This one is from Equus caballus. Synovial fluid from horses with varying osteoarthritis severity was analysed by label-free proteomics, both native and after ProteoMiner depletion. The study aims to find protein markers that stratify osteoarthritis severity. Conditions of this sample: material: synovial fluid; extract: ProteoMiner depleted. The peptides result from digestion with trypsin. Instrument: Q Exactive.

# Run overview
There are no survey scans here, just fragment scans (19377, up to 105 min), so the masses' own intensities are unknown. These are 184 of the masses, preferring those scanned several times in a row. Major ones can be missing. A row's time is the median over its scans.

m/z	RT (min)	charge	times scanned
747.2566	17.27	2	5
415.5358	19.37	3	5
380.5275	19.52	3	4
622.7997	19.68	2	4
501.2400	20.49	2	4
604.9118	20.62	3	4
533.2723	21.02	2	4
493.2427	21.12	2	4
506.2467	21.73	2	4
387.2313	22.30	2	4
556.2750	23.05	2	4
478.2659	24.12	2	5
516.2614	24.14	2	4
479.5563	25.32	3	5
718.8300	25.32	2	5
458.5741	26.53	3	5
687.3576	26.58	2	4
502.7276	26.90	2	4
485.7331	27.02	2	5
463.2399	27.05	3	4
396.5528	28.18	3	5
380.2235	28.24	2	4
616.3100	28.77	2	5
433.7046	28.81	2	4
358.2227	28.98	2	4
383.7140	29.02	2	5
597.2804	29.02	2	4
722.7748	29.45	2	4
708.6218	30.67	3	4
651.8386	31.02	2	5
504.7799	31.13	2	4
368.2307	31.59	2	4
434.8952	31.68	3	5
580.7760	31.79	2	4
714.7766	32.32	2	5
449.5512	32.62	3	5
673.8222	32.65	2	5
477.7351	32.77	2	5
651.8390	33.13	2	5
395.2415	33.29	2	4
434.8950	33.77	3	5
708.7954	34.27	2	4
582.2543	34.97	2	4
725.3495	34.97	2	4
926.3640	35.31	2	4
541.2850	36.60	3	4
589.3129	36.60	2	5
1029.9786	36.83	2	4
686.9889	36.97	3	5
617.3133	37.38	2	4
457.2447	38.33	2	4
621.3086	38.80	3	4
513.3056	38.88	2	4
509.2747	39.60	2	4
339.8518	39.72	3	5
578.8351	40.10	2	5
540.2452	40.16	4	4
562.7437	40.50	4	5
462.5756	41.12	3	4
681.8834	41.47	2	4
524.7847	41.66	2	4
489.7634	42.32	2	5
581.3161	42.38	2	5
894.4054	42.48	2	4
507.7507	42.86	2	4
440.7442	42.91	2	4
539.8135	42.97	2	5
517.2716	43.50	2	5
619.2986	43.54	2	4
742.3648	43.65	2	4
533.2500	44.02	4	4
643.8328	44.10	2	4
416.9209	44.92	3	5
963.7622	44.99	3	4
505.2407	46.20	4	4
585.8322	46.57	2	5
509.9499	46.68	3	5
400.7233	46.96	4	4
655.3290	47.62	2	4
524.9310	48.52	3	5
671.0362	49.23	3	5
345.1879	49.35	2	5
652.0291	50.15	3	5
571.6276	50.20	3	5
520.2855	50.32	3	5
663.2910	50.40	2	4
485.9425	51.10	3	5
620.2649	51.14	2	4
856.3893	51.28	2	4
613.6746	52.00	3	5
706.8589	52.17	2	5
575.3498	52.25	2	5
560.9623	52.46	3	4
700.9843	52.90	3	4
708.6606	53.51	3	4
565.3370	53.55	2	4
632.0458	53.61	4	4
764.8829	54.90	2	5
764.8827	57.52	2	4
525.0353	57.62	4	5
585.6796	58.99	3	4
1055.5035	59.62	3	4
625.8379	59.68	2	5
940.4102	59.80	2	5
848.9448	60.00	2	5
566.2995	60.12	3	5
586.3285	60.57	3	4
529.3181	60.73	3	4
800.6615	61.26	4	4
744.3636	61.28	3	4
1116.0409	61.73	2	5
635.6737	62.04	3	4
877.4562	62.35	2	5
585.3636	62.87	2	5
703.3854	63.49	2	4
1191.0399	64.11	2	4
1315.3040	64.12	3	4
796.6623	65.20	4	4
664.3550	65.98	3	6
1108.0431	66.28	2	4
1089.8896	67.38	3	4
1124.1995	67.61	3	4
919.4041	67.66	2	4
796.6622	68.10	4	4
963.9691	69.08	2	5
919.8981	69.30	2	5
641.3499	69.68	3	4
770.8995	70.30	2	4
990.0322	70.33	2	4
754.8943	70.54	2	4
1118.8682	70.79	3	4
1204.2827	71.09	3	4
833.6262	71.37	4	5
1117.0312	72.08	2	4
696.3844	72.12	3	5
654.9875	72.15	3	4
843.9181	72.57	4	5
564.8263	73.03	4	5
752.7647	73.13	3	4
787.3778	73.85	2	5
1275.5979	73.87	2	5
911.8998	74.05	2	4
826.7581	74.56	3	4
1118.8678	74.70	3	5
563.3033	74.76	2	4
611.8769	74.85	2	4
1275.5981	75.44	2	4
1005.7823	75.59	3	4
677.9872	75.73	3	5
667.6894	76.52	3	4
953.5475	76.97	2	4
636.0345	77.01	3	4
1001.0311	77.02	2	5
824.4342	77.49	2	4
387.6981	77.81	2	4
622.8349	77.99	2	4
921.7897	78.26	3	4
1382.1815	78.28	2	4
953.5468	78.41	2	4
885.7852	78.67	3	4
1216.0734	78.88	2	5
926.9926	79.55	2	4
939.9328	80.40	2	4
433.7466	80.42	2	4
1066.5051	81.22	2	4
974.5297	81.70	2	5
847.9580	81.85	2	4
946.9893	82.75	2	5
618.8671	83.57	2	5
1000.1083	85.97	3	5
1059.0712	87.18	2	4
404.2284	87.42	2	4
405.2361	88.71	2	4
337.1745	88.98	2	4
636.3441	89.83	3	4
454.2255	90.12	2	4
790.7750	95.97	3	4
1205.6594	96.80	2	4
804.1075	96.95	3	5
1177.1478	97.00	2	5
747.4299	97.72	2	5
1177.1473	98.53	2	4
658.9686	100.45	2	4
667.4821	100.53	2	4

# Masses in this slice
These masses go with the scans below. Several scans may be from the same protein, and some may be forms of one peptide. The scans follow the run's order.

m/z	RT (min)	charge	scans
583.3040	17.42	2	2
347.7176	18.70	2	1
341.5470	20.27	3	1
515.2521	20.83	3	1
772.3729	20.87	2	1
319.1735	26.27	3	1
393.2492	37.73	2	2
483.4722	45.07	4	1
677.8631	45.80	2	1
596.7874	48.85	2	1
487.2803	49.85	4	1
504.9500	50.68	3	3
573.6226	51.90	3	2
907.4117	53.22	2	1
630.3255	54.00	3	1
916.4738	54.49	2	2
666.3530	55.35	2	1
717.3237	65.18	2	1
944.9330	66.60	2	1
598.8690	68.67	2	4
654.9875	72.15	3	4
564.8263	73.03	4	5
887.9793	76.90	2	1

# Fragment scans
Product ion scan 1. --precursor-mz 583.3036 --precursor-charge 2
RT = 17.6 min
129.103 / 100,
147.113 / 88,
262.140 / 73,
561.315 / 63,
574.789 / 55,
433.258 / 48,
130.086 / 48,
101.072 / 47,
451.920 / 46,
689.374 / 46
Matches: {"RYIQQSQDK": "confident"}
From: RING-type E3 ubiquitin transferase (TRIM25, F6TYY3)
Interpreted peaks:
mz,ion
147.113,y1
262.140,y2
433.258,b3
561.315,b4
689.374,b5
129.103,y1-H2O
130.086,y1-NH3
574.789,precursor-NH3^2+
101.072,imm Q

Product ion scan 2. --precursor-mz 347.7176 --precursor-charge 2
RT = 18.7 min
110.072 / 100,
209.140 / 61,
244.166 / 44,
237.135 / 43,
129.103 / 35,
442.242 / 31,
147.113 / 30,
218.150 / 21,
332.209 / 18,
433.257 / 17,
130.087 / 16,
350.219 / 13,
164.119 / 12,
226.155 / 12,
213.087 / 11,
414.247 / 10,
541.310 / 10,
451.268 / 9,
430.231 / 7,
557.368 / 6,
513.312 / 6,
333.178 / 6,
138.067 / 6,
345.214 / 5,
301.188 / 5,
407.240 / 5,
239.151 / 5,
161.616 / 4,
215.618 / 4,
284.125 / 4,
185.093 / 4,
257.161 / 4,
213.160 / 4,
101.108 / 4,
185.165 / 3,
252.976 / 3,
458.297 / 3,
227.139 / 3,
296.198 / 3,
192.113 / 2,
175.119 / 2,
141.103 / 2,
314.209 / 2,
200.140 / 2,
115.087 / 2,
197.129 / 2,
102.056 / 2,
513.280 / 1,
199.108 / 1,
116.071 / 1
Matches: {"KPPAGPK": "probable"}
From: Autoimmune regulator (AIRE, A0A5F5PNI3)
Interpreted peaks:
mz,ion
147.113,y1
244.166,y2
301.188,y3
226.155,b2
451.268,b5
129.103,y1-H2O
130.087,y1-NH3
227.139,y2-NH3
433.257,b5-H2O
101.108,a1

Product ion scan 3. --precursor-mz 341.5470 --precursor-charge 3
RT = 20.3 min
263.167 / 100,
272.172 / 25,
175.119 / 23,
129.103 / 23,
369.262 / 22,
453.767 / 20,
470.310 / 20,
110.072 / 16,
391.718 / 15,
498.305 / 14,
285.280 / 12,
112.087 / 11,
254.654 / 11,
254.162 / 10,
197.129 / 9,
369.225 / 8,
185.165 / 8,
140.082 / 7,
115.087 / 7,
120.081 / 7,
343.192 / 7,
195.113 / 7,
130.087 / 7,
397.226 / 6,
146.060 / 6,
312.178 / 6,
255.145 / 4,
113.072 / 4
Matches: {"VIREPRPR": "probable"}
From: Fatty acid synthase (FASN, F7DDN1)
Interpreted peaks:
mz,ion
175.119,y1
272.172,y2
263.167,y4^2+
369.262,b3
498.305,b4
254.162,y2-H2O
255.145,y2-NH3
254.654,y4-NH3^2+
397.226,y6-NH3^2+
453.767,y7-NH3^2+
185.165,a2
470.310,a4
112.087,imm R-NH3

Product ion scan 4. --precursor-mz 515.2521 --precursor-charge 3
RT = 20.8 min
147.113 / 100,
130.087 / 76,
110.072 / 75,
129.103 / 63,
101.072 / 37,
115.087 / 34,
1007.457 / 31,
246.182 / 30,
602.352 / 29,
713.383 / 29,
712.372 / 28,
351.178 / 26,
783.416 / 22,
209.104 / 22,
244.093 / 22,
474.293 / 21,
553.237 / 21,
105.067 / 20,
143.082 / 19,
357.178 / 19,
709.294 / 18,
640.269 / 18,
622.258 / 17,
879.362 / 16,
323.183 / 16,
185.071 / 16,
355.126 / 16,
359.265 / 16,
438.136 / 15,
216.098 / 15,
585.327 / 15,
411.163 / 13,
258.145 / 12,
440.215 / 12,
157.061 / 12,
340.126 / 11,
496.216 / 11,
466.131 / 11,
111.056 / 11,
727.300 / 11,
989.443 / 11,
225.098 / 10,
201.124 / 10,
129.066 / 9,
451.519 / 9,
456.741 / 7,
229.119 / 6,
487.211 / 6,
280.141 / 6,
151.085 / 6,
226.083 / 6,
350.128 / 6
Matches: {"AAAHSDSSSQQDLVK": "confident"}
From: Fatty acid synthase (FASN, F7DDN1)
Interpreted peaks:
mz,ion
147.113,y1
246.182,y2
359.265,y3
474.293,y4
602.352,y5
143.082,b2
351.178,b4
553.237,b6
640.269,b7
727.300,b8
129.103,y1-H2O
130.087,y1-NH3
585.327,y5-NH3
713.383,y6-NH3
622.258,b7-H2O
709.294,b8-H2O
115.087,a2
323.183,a4
201.124,internal DL-CO
209.104,internal AH
216.098,internal SQ
225.098,internal HS
229.119,internal DL
244.093,internal QD
280.141,internal AAH
340.126,internal HSD
357.178,internal QDL
411.163,internal AHSD
101.072,imm Q
110.072,imm H

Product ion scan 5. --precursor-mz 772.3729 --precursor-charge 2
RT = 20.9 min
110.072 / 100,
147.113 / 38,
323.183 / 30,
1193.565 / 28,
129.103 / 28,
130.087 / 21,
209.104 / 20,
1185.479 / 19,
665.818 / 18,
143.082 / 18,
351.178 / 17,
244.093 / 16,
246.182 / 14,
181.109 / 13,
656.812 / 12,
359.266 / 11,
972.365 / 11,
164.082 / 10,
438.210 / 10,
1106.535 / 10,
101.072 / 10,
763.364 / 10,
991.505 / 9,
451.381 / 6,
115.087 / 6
The same neutral mass as scan 4, in a different charge state and at about the same time. Recurring here: that scan's b2, b4, y1, y2 and y3.
Matches: {"AAAHSDSSSQQDLVK": "confident"}
From: Fatty acid synthase (FASN, F7DDN1)
Interpreted peaks:
mz,ion
147.113,y1
246.182,y2
359.266,y3
991.505,y9
1106.535,y10
1193.565,y11
665.818,y12^2+
143.082,b2
351.178,b4
438.210,b5
1185.479,b12
129.103,y1-H2O
130.087,y1-NH3
656.812,y12-H2O^2+
115.087,a2
323.183,a4
763.364,precursor-H2O^2+
181.109,internal AH-CO
209.104,internal AH
244.093,internal QD
101.072,imm Q
110.072,imm H

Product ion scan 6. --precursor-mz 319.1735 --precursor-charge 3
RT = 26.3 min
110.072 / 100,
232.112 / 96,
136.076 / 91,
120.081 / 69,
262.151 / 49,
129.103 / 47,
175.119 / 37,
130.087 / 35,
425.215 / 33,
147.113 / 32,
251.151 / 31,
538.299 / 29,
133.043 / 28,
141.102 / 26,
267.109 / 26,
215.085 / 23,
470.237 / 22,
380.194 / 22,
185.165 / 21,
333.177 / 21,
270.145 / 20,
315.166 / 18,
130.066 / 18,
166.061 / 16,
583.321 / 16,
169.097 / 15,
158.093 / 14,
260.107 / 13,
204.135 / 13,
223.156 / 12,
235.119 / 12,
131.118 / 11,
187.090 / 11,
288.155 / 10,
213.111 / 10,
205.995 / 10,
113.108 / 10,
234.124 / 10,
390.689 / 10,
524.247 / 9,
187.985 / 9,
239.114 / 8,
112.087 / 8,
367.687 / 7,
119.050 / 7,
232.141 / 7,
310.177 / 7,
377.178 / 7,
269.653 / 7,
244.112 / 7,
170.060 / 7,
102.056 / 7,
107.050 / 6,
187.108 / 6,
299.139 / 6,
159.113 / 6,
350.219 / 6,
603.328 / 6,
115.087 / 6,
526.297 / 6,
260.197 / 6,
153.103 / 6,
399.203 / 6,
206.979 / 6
Matches: {"AAQFIYSR": "probable"}
From: HBS1-like protein (HBS1L, A0A9L0RHR0)
Interpreted peaks:
mz,ion
175.119,y1
262.151,y2
425.215,y3
213.111,y3^2+
538.299,y4
269.653,y4^2+
158.093,y1-NH3
115.087,a2
112.087,imm R-NH3
120.081,imm F
136.076,imm Y

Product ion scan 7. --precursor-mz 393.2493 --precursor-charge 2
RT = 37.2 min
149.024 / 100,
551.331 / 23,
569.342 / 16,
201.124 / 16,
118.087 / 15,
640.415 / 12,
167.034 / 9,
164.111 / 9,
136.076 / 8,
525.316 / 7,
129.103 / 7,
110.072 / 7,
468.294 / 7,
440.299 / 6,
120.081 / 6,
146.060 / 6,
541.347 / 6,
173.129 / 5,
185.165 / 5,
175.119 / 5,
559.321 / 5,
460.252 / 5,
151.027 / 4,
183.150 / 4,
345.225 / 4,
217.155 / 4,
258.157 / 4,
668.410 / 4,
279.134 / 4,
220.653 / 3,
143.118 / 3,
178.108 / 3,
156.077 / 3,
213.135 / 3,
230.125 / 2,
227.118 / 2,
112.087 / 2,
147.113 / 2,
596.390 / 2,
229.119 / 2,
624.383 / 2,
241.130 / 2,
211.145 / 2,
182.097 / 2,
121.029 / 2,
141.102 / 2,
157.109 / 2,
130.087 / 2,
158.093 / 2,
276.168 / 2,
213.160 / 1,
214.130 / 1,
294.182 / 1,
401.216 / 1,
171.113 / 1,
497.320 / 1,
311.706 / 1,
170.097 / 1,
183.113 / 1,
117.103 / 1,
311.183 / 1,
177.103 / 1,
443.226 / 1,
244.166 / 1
Matches: {"RTPITVV": "probable"}
From: Gelsolin (GSN, Q28372)
Interpreted peaks:
mz,ion
118.087,y1
217.155,y2
258.157,b2
468.294,b4
569.342,b5
668.410,b6
241.130,b2-NH3
551.331,b5-H2O
276.168,b5-H2O^2+
440.299,a4
541.347,a5
640.415,a6
112.087,imm R-NH3

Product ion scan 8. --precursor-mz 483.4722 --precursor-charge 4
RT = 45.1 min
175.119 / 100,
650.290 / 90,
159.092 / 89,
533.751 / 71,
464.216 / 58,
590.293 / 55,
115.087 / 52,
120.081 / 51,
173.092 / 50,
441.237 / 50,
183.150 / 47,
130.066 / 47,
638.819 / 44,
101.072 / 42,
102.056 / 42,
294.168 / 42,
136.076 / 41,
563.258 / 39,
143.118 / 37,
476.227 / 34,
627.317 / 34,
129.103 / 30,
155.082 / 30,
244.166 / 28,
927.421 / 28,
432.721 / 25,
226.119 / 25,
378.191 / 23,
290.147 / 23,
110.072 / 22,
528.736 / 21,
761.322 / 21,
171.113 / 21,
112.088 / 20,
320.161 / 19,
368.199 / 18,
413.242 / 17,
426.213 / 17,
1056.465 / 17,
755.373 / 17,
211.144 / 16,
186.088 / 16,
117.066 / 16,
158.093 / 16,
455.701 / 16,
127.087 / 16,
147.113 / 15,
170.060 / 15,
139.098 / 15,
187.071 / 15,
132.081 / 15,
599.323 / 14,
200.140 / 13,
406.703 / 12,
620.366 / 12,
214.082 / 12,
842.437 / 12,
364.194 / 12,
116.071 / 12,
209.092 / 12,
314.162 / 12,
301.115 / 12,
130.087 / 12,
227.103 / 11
Matches: {"RHFWQGDEPQSSWDR": "confident"}
From: Apolipoprotein A-I (APOA1, A0A9L0RR06)
Interpreted peaks:
mz,ion
175.119,y1
290.147,y2
476.227,y3
563.258,y4
650.290,y5
294.168,b2
441.237,b3
627.317,b4
314.162,b4^2+
755.373,b5
378.191,b5^2+
406.703,b6^2+
927.421,b7
464.216,b7^2+
1056.465,b8
528.736,b8^2+
158.093,y1-NH3
761.322,y6-NH3
455.701,b7-NH3^2+
413.242,a3
599.323,a4
186.088,internal QG
209.092,internal EP-H2O
226.119,internal PQ
227.103,internal EP
301.115,internal QGD
101.072,imm Q
102.056,imm E
110.072,imm H
112.088,imm R-NH3
120.081,imm F
159.092,imm W

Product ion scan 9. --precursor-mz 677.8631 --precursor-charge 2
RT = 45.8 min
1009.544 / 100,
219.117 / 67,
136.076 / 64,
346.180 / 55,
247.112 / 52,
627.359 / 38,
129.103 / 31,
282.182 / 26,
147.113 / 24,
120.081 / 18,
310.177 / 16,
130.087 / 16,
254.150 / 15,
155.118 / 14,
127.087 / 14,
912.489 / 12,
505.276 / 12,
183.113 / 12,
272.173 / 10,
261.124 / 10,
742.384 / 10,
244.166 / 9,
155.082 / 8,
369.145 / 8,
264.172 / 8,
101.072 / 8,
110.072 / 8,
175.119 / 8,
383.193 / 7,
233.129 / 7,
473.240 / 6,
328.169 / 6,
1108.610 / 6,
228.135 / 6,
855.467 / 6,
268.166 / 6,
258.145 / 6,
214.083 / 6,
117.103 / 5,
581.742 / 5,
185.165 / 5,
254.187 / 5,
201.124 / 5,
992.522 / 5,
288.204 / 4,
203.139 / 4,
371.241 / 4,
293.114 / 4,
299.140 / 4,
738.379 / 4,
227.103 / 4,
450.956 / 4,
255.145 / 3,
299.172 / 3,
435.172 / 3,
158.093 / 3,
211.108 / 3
Matches: {"M(ox)VVPGLDGAQVPR": "confident"}
From: Fatty acid synthase (FASN, F7DDN1)
Interpreted peaks:
mz,ion
175.119,y1
272.173,y2
371.241,y3
627.359,y6
742.384,y7
855.467,y8
912.489,y9
1009.544,y10
505.276,y10^2+
1108.610,y11
247.112,b2
346.180,b3
158.093,y1-NH3
255.145,y2-NH3
992.522,y10-NH3
183.113,b2-CH4SO
282.182,b3-CH4SO
328.169,b3-H2O
219.117,a2
127.087,internal PG-CO
155.082,internal PG
228.135,internal QV
254.150,internal VPG
268.166,internal PGL
299.172,internal AQV
383.193,internal PGLD
101.072,imm Q

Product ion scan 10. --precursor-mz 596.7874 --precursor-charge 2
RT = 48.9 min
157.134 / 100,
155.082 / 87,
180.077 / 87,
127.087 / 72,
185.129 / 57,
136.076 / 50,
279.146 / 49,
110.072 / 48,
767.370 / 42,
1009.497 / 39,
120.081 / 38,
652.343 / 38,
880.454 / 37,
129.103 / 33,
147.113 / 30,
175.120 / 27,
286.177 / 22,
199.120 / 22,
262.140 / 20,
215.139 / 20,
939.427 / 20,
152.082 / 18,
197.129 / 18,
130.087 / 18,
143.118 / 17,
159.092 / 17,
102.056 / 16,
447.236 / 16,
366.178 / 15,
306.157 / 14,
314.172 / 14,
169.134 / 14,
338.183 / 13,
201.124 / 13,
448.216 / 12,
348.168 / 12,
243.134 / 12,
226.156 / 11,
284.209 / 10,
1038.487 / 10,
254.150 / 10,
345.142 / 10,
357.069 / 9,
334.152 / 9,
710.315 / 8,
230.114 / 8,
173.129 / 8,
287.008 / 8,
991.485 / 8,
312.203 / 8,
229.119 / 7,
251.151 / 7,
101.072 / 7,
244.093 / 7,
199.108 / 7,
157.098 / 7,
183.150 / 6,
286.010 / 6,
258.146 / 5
Matches: {"GPVTQDFWDK": "confident"}
From: Apolipoprotein A-I (APOA1, A0A9L0RR06)
Interpreted peaks:
mz,ion
147.113,y1
262.140,y2
448.216,y3
710.315,y5
939.427,y7
1038.487,y8
155.082,b2
254.150,b3
129.103,y1-H2O
130.087,y1-NH3
127.087,a2
226.156,a3
345.142,internal TQD
101.072,imm Q
120.081,imm F
159.092,imm W

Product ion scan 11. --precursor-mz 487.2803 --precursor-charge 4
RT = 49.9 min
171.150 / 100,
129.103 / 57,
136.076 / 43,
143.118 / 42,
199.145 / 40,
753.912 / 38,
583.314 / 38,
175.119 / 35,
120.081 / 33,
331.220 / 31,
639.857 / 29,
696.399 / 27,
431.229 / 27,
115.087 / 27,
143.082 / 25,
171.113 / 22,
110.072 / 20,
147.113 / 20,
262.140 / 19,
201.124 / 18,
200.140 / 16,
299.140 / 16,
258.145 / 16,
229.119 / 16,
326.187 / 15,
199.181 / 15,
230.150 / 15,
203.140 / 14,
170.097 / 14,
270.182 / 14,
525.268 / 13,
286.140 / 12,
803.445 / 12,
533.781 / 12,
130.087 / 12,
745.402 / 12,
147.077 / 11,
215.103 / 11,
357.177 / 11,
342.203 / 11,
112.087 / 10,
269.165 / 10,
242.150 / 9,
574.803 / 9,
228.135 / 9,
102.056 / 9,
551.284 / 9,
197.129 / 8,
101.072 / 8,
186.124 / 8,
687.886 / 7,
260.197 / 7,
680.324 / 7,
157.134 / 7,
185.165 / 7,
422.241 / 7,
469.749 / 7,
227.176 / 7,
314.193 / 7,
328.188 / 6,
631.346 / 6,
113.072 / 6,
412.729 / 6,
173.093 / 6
Matches: {"VVAAVDLIVQNHAGLDRR": "confident"}
From: Fatty acid synthase (FASN, F7DDN1)
Interpreted peaks:
mz,ion
175.119,y1
331.220,y2
412.729,y7^2+
469.749,y8^2+
533.781,y9^2+
583.314,y10^2+
639.857,y11^2+
696.399,y12^2+
753.912,y13^2+
803.445,y14^2+
199.145,b2
270.182,b3
314.193,y2-NH3
525.268,y9-NH3^2+
574.803,y10-NH3^2+
631.346,y11-NH3^2+
687.886,y12-NH3^2+
745.402,y13-NH3^2+
171.150,a2
115.087,internal AA-CO
143.082,internal AA
143.118,internal VA-CO
171.113,internal VA
199.181,internal LI-CO
200.140,internal VQ-CO
201.124,internal DL-CO
215.103,internal VD
227.176,internal LI
228.135,internal VQ
229.119,internal DL
242.150,internal VAA
286.140,internal AVD
328.188,internal VDL
342.203,internal DLI
357.177,internal AAVD
101.072,imm Q
110.072,imm H
112.087,imm R-NH3

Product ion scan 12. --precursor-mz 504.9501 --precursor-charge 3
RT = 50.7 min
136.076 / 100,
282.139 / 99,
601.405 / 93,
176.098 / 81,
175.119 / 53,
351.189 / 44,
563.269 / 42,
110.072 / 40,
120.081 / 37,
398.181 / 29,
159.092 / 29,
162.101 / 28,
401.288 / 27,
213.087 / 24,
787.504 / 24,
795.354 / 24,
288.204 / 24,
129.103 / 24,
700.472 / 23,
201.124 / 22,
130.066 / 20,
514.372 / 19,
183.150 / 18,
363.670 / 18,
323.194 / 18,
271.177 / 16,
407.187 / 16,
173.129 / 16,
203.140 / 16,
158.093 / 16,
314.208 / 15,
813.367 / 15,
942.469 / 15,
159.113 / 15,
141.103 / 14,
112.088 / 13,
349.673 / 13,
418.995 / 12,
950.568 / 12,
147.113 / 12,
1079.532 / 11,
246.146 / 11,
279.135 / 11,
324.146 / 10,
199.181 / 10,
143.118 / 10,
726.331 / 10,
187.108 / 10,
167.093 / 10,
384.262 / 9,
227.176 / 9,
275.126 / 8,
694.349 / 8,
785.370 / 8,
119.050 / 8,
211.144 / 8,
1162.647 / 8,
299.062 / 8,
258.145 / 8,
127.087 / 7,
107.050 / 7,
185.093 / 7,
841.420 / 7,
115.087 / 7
Matches: unidentified

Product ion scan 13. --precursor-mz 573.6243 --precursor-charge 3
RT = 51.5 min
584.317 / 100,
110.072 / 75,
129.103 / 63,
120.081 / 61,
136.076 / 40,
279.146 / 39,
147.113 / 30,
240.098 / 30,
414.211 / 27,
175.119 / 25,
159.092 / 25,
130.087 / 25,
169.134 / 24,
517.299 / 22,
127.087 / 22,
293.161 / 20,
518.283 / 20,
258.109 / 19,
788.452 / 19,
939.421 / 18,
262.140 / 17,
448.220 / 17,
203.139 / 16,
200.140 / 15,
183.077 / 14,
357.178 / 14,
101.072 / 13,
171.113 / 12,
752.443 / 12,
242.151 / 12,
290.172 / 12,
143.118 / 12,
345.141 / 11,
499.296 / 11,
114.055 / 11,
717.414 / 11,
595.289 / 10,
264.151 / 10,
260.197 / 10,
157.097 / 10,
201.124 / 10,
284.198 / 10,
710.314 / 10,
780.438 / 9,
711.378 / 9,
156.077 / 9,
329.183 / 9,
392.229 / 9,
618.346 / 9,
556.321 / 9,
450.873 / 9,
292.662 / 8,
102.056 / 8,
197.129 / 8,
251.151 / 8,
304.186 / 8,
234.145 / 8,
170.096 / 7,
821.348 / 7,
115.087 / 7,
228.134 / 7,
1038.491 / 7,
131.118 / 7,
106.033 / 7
Relative to scan 10, this peptide measures about 526.29 Da heavier. Shared peaks include that scan's y1, y2, y3, y5, y7 and y8. Shifted by that mass: that scan's b3 to 780.438 (b7 here).
Matches: {"REQLGPVTQDFWDK": "confident"}
From: Apolipoprotein A-I (APOA1, A0A9L0RR06)
Interpreted peaks:
mz,ion
147.113,y1
262.140,y2
448.220,y3
595.289,y4
710.314,y5
939.421,y7
1038.491,y8
414.211,b3
264.151,b4^2+
584.317,b5
292.662,b5^2+
780.438,b7
129.103,y1-H2O
130.087,y1-NH3
821.348,y6-NH3
556.321,a5
752.443,a7
329.183,internal VTQ
345.141,internal TQD
101.072,imm Q
102.056,imm E
120.081,imm F
159.092,imm W

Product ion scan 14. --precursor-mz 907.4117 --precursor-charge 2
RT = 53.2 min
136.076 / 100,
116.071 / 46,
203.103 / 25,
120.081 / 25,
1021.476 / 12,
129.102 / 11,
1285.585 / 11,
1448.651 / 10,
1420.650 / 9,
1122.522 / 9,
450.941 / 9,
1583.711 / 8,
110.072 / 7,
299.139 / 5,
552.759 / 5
Matches: {"FFTREPQDTYYYSP": "probable"}
From: Clusterin (CLU, Q29482)
Interpreted peaks:
mz,ion
116.071,y1
203.103,y2
1021.476,b8
1122.522,b9
1285.585,b10
1448.651,b11
552.759,b9-H2O^2+
1420.650,a11
120.081,imm F
136.076,imm Y

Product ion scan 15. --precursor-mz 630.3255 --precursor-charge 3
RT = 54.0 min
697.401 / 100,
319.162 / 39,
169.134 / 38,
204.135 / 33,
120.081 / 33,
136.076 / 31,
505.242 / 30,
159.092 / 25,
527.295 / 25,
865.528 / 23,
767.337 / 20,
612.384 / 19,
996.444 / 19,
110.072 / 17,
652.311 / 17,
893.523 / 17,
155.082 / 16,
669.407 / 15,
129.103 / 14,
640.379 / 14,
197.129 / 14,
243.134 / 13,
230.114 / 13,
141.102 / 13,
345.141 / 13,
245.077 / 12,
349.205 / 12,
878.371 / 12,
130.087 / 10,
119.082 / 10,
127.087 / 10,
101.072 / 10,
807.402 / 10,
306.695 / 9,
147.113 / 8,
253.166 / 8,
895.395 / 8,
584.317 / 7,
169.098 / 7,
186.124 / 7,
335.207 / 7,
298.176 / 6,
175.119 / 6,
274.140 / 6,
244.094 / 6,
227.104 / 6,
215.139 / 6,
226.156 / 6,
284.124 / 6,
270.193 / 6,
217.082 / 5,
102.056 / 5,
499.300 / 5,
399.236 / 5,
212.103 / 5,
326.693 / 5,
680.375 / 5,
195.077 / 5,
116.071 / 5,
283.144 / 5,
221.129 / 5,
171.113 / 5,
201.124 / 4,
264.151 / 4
Matches: {"LREQLGPVTQDFWD(cam)K": "likely"}
From: Apolipoprotein A-I (APOA1, A0A9L0RR06), if the peptide is right
Interpreted peaks:
mz,ion
147.113,y1
319.162,y2
505.242,y3
652.311,y4
767.337,y5
895.395,y6
996.444,y7
270.193,b2
399.236,b3
527.295,b4
264.151,b4^2+
640.379,b5
697.401,b6
349.205,b6^2+
893.523,b8
129.103,y1-H2O
130.087,y1-NH3
878.371,y6-NH3
253.166,b2-NH3
127.087,b2-NH3^2+
680.375,b6-NH3
499.300,a4
612.384,a5
669.407,a6
865.528,a8
155.082,internal GP
169.134,internal PV-CO
171.113,internal LG
197.129,internal PV
201.124,internal VT
212.103,internal TQ-H2O
230.114,internal TQ
244.094,internal QD
298.176,internal PVT
345.141,internal TQD
101.072,imm Q
102.056,imm E
120.081,imm F
159.092,imm W

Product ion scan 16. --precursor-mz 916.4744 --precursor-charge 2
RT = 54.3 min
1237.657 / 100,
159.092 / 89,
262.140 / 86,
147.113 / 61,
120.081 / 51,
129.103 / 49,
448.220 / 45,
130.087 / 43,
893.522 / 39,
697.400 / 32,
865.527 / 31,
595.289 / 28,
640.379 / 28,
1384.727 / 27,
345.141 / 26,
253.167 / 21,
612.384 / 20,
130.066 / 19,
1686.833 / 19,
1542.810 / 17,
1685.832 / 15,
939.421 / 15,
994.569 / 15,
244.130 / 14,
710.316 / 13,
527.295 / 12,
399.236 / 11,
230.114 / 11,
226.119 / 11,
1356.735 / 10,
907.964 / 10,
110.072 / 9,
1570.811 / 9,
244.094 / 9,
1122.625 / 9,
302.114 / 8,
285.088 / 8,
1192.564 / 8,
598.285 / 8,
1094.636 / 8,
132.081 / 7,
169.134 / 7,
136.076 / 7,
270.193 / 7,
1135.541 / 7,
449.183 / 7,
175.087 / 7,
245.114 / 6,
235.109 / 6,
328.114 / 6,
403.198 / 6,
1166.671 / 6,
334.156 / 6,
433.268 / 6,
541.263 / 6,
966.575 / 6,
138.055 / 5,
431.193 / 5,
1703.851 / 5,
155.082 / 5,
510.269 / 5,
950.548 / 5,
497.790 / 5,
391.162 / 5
Compared with scan 13, the neutral mass is about 113.08 Da heavier. Shared peaks include scan 13's y1, y2, y3, y4, y5 and y7. Moved by the same mass: scan 13's b3 to 527.295 (b4 here), b5 to 697.400 (b6 here), b7 to 893.522 (b8 here).
Matches: {"LREQLGPVTQDFWDK": "confident"}
From: Apolipoprotein A-I (APOA1, A0A9L0RR06)
Interpreted peaks:
mz,ion
147.113,y1
262.140,y2
448.220,y3
595.289,y4
710.316,y5
939.421,y7
1135.541,y9
1192.564,y10
270.193,b2
399.236,b3
527.295,b4
640.379,b5
697.400,b6
893.522,b8
994.569,b9
497.790,b9^2+
1122.625,b10
1237.657,b11
1384.727,b12
1570.811,b13
1685.832,b14
129.103,y1-H2O
130.087,y1-NH3
244.130,y2-H2O
245.114,y2-NH3
431.193,y3-NH3
253.167,b2-NH3
510.269,b4-NH3
612.384,a5
865.527,a8
966.575,a9
1094.636,a10
1356.735,a12
1542.810,a13
907.964,precursor-NH3^2+
155.082,internal GP
230.114,internal TQ
244.094,internal QD
302.114,internal WD
334.156,internal FW
345.141,internal TQD
391.162,internal QDF
449.183,internal DFW
541.263,internal PVTQD
120.081,imm F
159.092,imm W
1686.833,b14 M+1

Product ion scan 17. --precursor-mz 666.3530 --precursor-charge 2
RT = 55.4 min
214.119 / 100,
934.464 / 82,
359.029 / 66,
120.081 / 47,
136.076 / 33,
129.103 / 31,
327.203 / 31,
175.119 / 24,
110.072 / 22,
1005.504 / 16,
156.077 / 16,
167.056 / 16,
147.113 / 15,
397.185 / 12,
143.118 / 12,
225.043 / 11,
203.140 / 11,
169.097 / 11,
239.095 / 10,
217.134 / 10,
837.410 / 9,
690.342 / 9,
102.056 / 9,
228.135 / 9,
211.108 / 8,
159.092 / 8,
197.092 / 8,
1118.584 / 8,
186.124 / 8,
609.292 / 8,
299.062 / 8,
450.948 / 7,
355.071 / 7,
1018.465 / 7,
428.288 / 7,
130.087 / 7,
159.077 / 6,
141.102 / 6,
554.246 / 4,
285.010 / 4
Matches: {"VNLAPFSE(cam)ELR": "possible", "VNLAPFSEE(cam)LR": "unlikely"}
From: Apolipoprotein A-I (APOA1, A0A9L0RR06), if the peptide is right
Interpreted peaks, assuming the first:
mz,ion
175.119,y1
690.342,y5
837.410,y6
934.464,y7
1005.504,y8
1118.584,y9
214.119,b2
327.203,b3
197.092,b2-NH3
186.124,a2
141.102,internal AP-CO
169.097,internal AP
228.135,internal NL
102.056,imm E
120.081,imm F

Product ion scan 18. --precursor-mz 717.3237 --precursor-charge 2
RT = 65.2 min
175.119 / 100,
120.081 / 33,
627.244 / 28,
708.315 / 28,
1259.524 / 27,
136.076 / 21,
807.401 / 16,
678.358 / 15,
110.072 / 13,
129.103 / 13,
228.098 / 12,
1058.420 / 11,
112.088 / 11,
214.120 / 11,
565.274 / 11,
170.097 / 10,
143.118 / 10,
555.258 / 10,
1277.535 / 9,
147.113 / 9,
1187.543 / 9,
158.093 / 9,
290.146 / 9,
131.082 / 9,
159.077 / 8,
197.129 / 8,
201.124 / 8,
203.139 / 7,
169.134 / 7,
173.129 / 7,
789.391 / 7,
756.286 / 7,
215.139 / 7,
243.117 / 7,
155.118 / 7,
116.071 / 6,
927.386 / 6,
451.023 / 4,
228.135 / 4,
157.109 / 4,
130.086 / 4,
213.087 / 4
Matches: {"ASSIMDELFQDR + a sodium ion in place of a proton (+21.982 Da) (site open)": "probable"}
From: Clusterin (CLU, Q29482)
Interpreted peaks:
mz,ion
175.119,y1
290.146,y2
565.274,y4
678.358,y5
807.401,y6
159.077,b2
627.244,b6
756.286,b7
1259.524,b11
157.109,y1-H2O
158.093,y1-NH3
789.391,y6-H2O
927.386,y7-NH3
1058.420,y8-NH3
228.098,b3-H2O
131.082,a2
708.315,precursor-H2O^2+
173.129,internal SI-CO
201.124,internal SI
112.088,imm R-NH3
120.081,imm F

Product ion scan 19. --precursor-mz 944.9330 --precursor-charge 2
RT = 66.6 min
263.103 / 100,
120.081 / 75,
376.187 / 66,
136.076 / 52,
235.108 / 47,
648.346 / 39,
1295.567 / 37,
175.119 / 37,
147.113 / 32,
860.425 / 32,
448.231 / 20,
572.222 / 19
Matches: {"DFIAFC(cam)SSTPDTVSWR": "probable"}
From: Caspase-1 (CASP1, Q9TV13)
Interpreted peaks:
mz,ion
175.119,y1
448.231,y3
648.346,y5
860.425,y7
1295.567,y11
263.103,b2
376.187,b3
235.108,a2
120.081,imm F

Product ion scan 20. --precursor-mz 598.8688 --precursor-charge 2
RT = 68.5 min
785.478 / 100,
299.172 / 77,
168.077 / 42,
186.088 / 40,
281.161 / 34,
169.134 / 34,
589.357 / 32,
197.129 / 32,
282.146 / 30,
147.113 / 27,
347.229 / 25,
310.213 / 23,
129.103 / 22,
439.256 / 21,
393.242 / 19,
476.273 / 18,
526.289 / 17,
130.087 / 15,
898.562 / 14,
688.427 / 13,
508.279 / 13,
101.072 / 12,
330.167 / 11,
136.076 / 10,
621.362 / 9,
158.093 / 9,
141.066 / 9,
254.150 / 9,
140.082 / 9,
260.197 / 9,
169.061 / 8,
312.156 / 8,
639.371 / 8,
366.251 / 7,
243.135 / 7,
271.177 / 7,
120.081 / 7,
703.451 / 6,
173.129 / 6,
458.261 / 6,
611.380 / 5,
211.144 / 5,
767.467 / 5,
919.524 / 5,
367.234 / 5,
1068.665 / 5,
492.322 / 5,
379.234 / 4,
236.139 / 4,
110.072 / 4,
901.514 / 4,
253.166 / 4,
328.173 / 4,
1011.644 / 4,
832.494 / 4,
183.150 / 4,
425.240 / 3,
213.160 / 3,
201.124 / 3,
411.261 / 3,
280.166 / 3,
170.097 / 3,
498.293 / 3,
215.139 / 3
Matches: {"QGLLPVLESLK": "confident"}
From: Apolipoprotein A-I (APOA1, A0A9L0RR06)
Interpreted peaks:
mz,ion
147.113,y1
260.197,y2
347.229,y3
476.273,y4
589.357,y5
688.427,y6
785.478,y7
393.242,y7^2+
898.562,y8
1011.644,y9
1068.665,y10
186.088,b2
299.172,b3
129.103,y1-H2O
130.087,y1-NH3
458.261,y4-H2O
767.467,y7-H2O
168.077,b2-H2O
169.061,b2-NH3
281.161,b3-H2O
282.146,b3-NH3
703.451,b7-H2O
832.494,b8-H2O
919.524,b9-H2O
101.072,a1
158.093,a2
271.177,a3
169.134,internal PV-CO
173.129,internal SL-CO
183.150,internal LP-CO
197.129,internal PV
201.124,internal SL
211.144,internal LP
213.160,internal VL
215.139,internal LE-CO
243.135,internal LE
310.213,internal LPV
312.156,internal LES-H2O
330.167,internal LES
439.256,internal PVLE
526.289,internal PVLES
639.371,internal PVLESL

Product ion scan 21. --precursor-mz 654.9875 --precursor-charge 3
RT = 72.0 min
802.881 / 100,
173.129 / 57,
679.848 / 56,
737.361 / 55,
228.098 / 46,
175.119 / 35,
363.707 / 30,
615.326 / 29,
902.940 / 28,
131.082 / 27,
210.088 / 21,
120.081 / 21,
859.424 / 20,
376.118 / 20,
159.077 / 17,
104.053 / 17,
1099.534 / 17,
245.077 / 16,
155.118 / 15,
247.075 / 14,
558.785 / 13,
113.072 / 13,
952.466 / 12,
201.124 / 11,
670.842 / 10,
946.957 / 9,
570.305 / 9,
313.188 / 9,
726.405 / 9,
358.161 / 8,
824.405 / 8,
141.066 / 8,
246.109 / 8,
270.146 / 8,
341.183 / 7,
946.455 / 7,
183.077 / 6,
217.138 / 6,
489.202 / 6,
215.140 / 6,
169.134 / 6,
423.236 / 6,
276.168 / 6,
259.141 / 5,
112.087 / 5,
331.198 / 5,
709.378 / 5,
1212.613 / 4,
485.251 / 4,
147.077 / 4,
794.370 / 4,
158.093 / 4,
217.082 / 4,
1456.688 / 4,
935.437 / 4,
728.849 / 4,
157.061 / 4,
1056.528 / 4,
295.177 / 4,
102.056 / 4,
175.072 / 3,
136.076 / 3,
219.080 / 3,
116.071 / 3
Matches: {"ASSIMDELFQDRFFTR": "confident"}
From: Clusterin (CLU, Q29482)
Interpreted peaks:
mz,ion
175.119,y1
276.168,y2
423.236,y3
570.305,y4
726.405,y5
363.707,y5^2+
485.251,y7^2+
558.785,y8^2+
615.326,y9^2+
679.848,y10^2+
737.361,y11^2+
802.881,y12^2+
859.424,y13^2+
902.940,y14^2+
946.455,y15^2+
159.077,b2
246.109,b3
158.093,y1-NH3
259.141,y2-NH3
709.378,y5-NH3
824.405,y6-NH3
952.466,y7-NH3
1099.534,y8-NH3
1212.613,y9-NH3
670.842,y10-H2O^2+
1456.688,y11-NH3
728.849,y11-NH3^2+
794.370,y12-NH3^2+
141.066,b2-H2O
228.098,b3-H2O
341.183,b4-H2O
131.082,a2
147.077,internal SS-CO
157.061,internal SS-H2O
173.129,internal SI-CO
175.072,internal SS
201.124,internal SI
217.082,internal DE-CO
219.080,internal MD-CO
245.077,internal DE
247.075,internal MD
358.161,internal DEL
376.118,internal MDE
489.202,internal IMDE
102.056,imm E
104.053,imm M
112.087,imm R-NH3
120.081,imm F
946.957,y15^2+ M+1

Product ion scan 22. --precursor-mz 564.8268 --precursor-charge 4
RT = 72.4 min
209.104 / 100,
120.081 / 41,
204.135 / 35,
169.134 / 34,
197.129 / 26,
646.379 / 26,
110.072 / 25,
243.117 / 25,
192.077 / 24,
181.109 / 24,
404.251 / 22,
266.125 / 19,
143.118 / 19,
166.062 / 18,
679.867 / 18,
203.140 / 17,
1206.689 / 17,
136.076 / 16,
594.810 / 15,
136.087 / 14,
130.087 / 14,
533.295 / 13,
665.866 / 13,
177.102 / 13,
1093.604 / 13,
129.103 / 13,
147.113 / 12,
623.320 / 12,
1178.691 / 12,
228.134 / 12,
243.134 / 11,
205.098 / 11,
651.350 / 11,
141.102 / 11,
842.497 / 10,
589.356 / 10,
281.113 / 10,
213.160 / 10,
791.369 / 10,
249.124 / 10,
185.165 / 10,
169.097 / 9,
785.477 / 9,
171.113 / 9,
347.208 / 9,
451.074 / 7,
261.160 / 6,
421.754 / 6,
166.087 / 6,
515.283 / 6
Matches: unidentified

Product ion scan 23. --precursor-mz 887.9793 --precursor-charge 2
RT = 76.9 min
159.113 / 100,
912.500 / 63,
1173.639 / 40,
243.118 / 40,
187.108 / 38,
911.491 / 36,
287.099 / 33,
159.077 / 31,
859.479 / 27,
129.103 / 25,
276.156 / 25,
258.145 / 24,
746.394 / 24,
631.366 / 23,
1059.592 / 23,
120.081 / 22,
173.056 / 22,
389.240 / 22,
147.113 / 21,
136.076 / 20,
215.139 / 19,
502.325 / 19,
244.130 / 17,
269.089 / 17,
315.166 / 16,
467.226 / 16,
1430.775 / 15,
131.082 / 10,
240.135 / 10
Matches: {"SVGTGTVNSLLDELLEK": "confident"}
From: Caspase-1 (CASP1, Q9TV13)
Interpreted peaks:
mz,ion
147.113,y1
276.156,y2
389.240,y3
502.325,y4
631.366,y5
746.394,y6
859.479,y7
1059.592,y9
1173.639,y10
1430.775,y13
187.108,b2
244.130,b3
129.103,y1-H2O
258.145,y2-H2O
159.113,a2
131.082,internal GT-CO
159.077,internal GT
315.166,internal TVN

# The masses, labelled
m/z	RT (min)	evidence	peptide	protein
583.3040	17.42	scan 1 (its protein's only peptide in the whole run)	RYIQQSQDK	TRIM25 (rests on one peptide)
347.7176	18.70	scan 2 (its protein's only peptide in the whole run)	KPPAGPK	AIRE (rests on one peptide)
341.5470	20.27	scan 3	VIREPRPR	FASN
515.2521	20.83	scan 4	AAAHSDSSSQQDLVK	FASN
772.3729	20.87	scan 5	AAAHSDSSSQQDLVK	FASN
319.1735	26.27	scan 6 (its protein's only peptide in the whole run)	AAQFIYSR	HBS1L (rests on one peptide)
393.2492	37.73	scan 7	RTPITVV	GSN
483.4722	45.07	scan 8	RHFWQGDEPQSSWDR	APOA1
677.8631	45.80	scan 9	M(ox)VVPGLDGAQVPR	FASN
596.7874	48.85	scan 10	GPVTQDFWDK	APOA1
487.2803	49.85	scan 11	VVAAVDLIVQNHAGLDRR	FASN
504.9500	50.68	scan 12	unknown	-
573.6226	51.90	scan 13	REQLGPVTQDFWDK	APOA1
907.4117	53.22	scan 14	FFTREPQDTYYYSP	CLU
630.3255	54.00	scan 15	LREQLGPVTQDFWD(cam)K (uncertain)	APOA1, if the peptide is right
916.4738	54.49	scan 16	LREQLGPVTQDFWDK	APOA1
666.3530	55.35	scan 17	VNLAPFSE(cam)ELR (only a guess)	APOA1, if the peptide is right
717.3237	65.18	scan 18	ASSIMDELFQDR and a sodium ion in place of a proton (+21.982 Da), position not fixed by the fragments	CLU
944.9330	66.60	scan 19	DFIAFC(cam)SSTPDTVSWR	CASP1
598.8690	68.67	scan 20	QGLLPVLESLK	APOA1
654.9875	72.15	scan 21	ASSIMDELFQDRFFTR	CLU
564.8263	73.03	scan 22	unknown	-
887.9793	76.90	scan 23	SVGTGTVNSLLDELLEK	CASP1

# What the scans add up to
- Scans 3, 4, 5, 9 and 11: 4 peptides of Fatty acid synthase (FASN, F7DDN1). These scans cover residues 779-786, 1241-1253, 2198-2212 and 2480-2497 of its 2594 residues.
- Scans 8, 10, 13, 16 and 20: 5 peptides of Apolipoprotein A-I (APOA1, A0A9L0RR06). These scans cover residues 19-33, 83-97 and 224-234 of its 251 residues. Scans 15 and 17 may belong here too.
- Scans 14, 18 and 21: 3 peptides of Clusterin (CLU, Q29482). These scans cover residues 182-207 of its 449 residues.
- Scans 19 and 23: 2 peptides of Caspase-1 (CASP1, Q9TV13). These scans cover residues 16-32 and 327-342 of its 405 residues.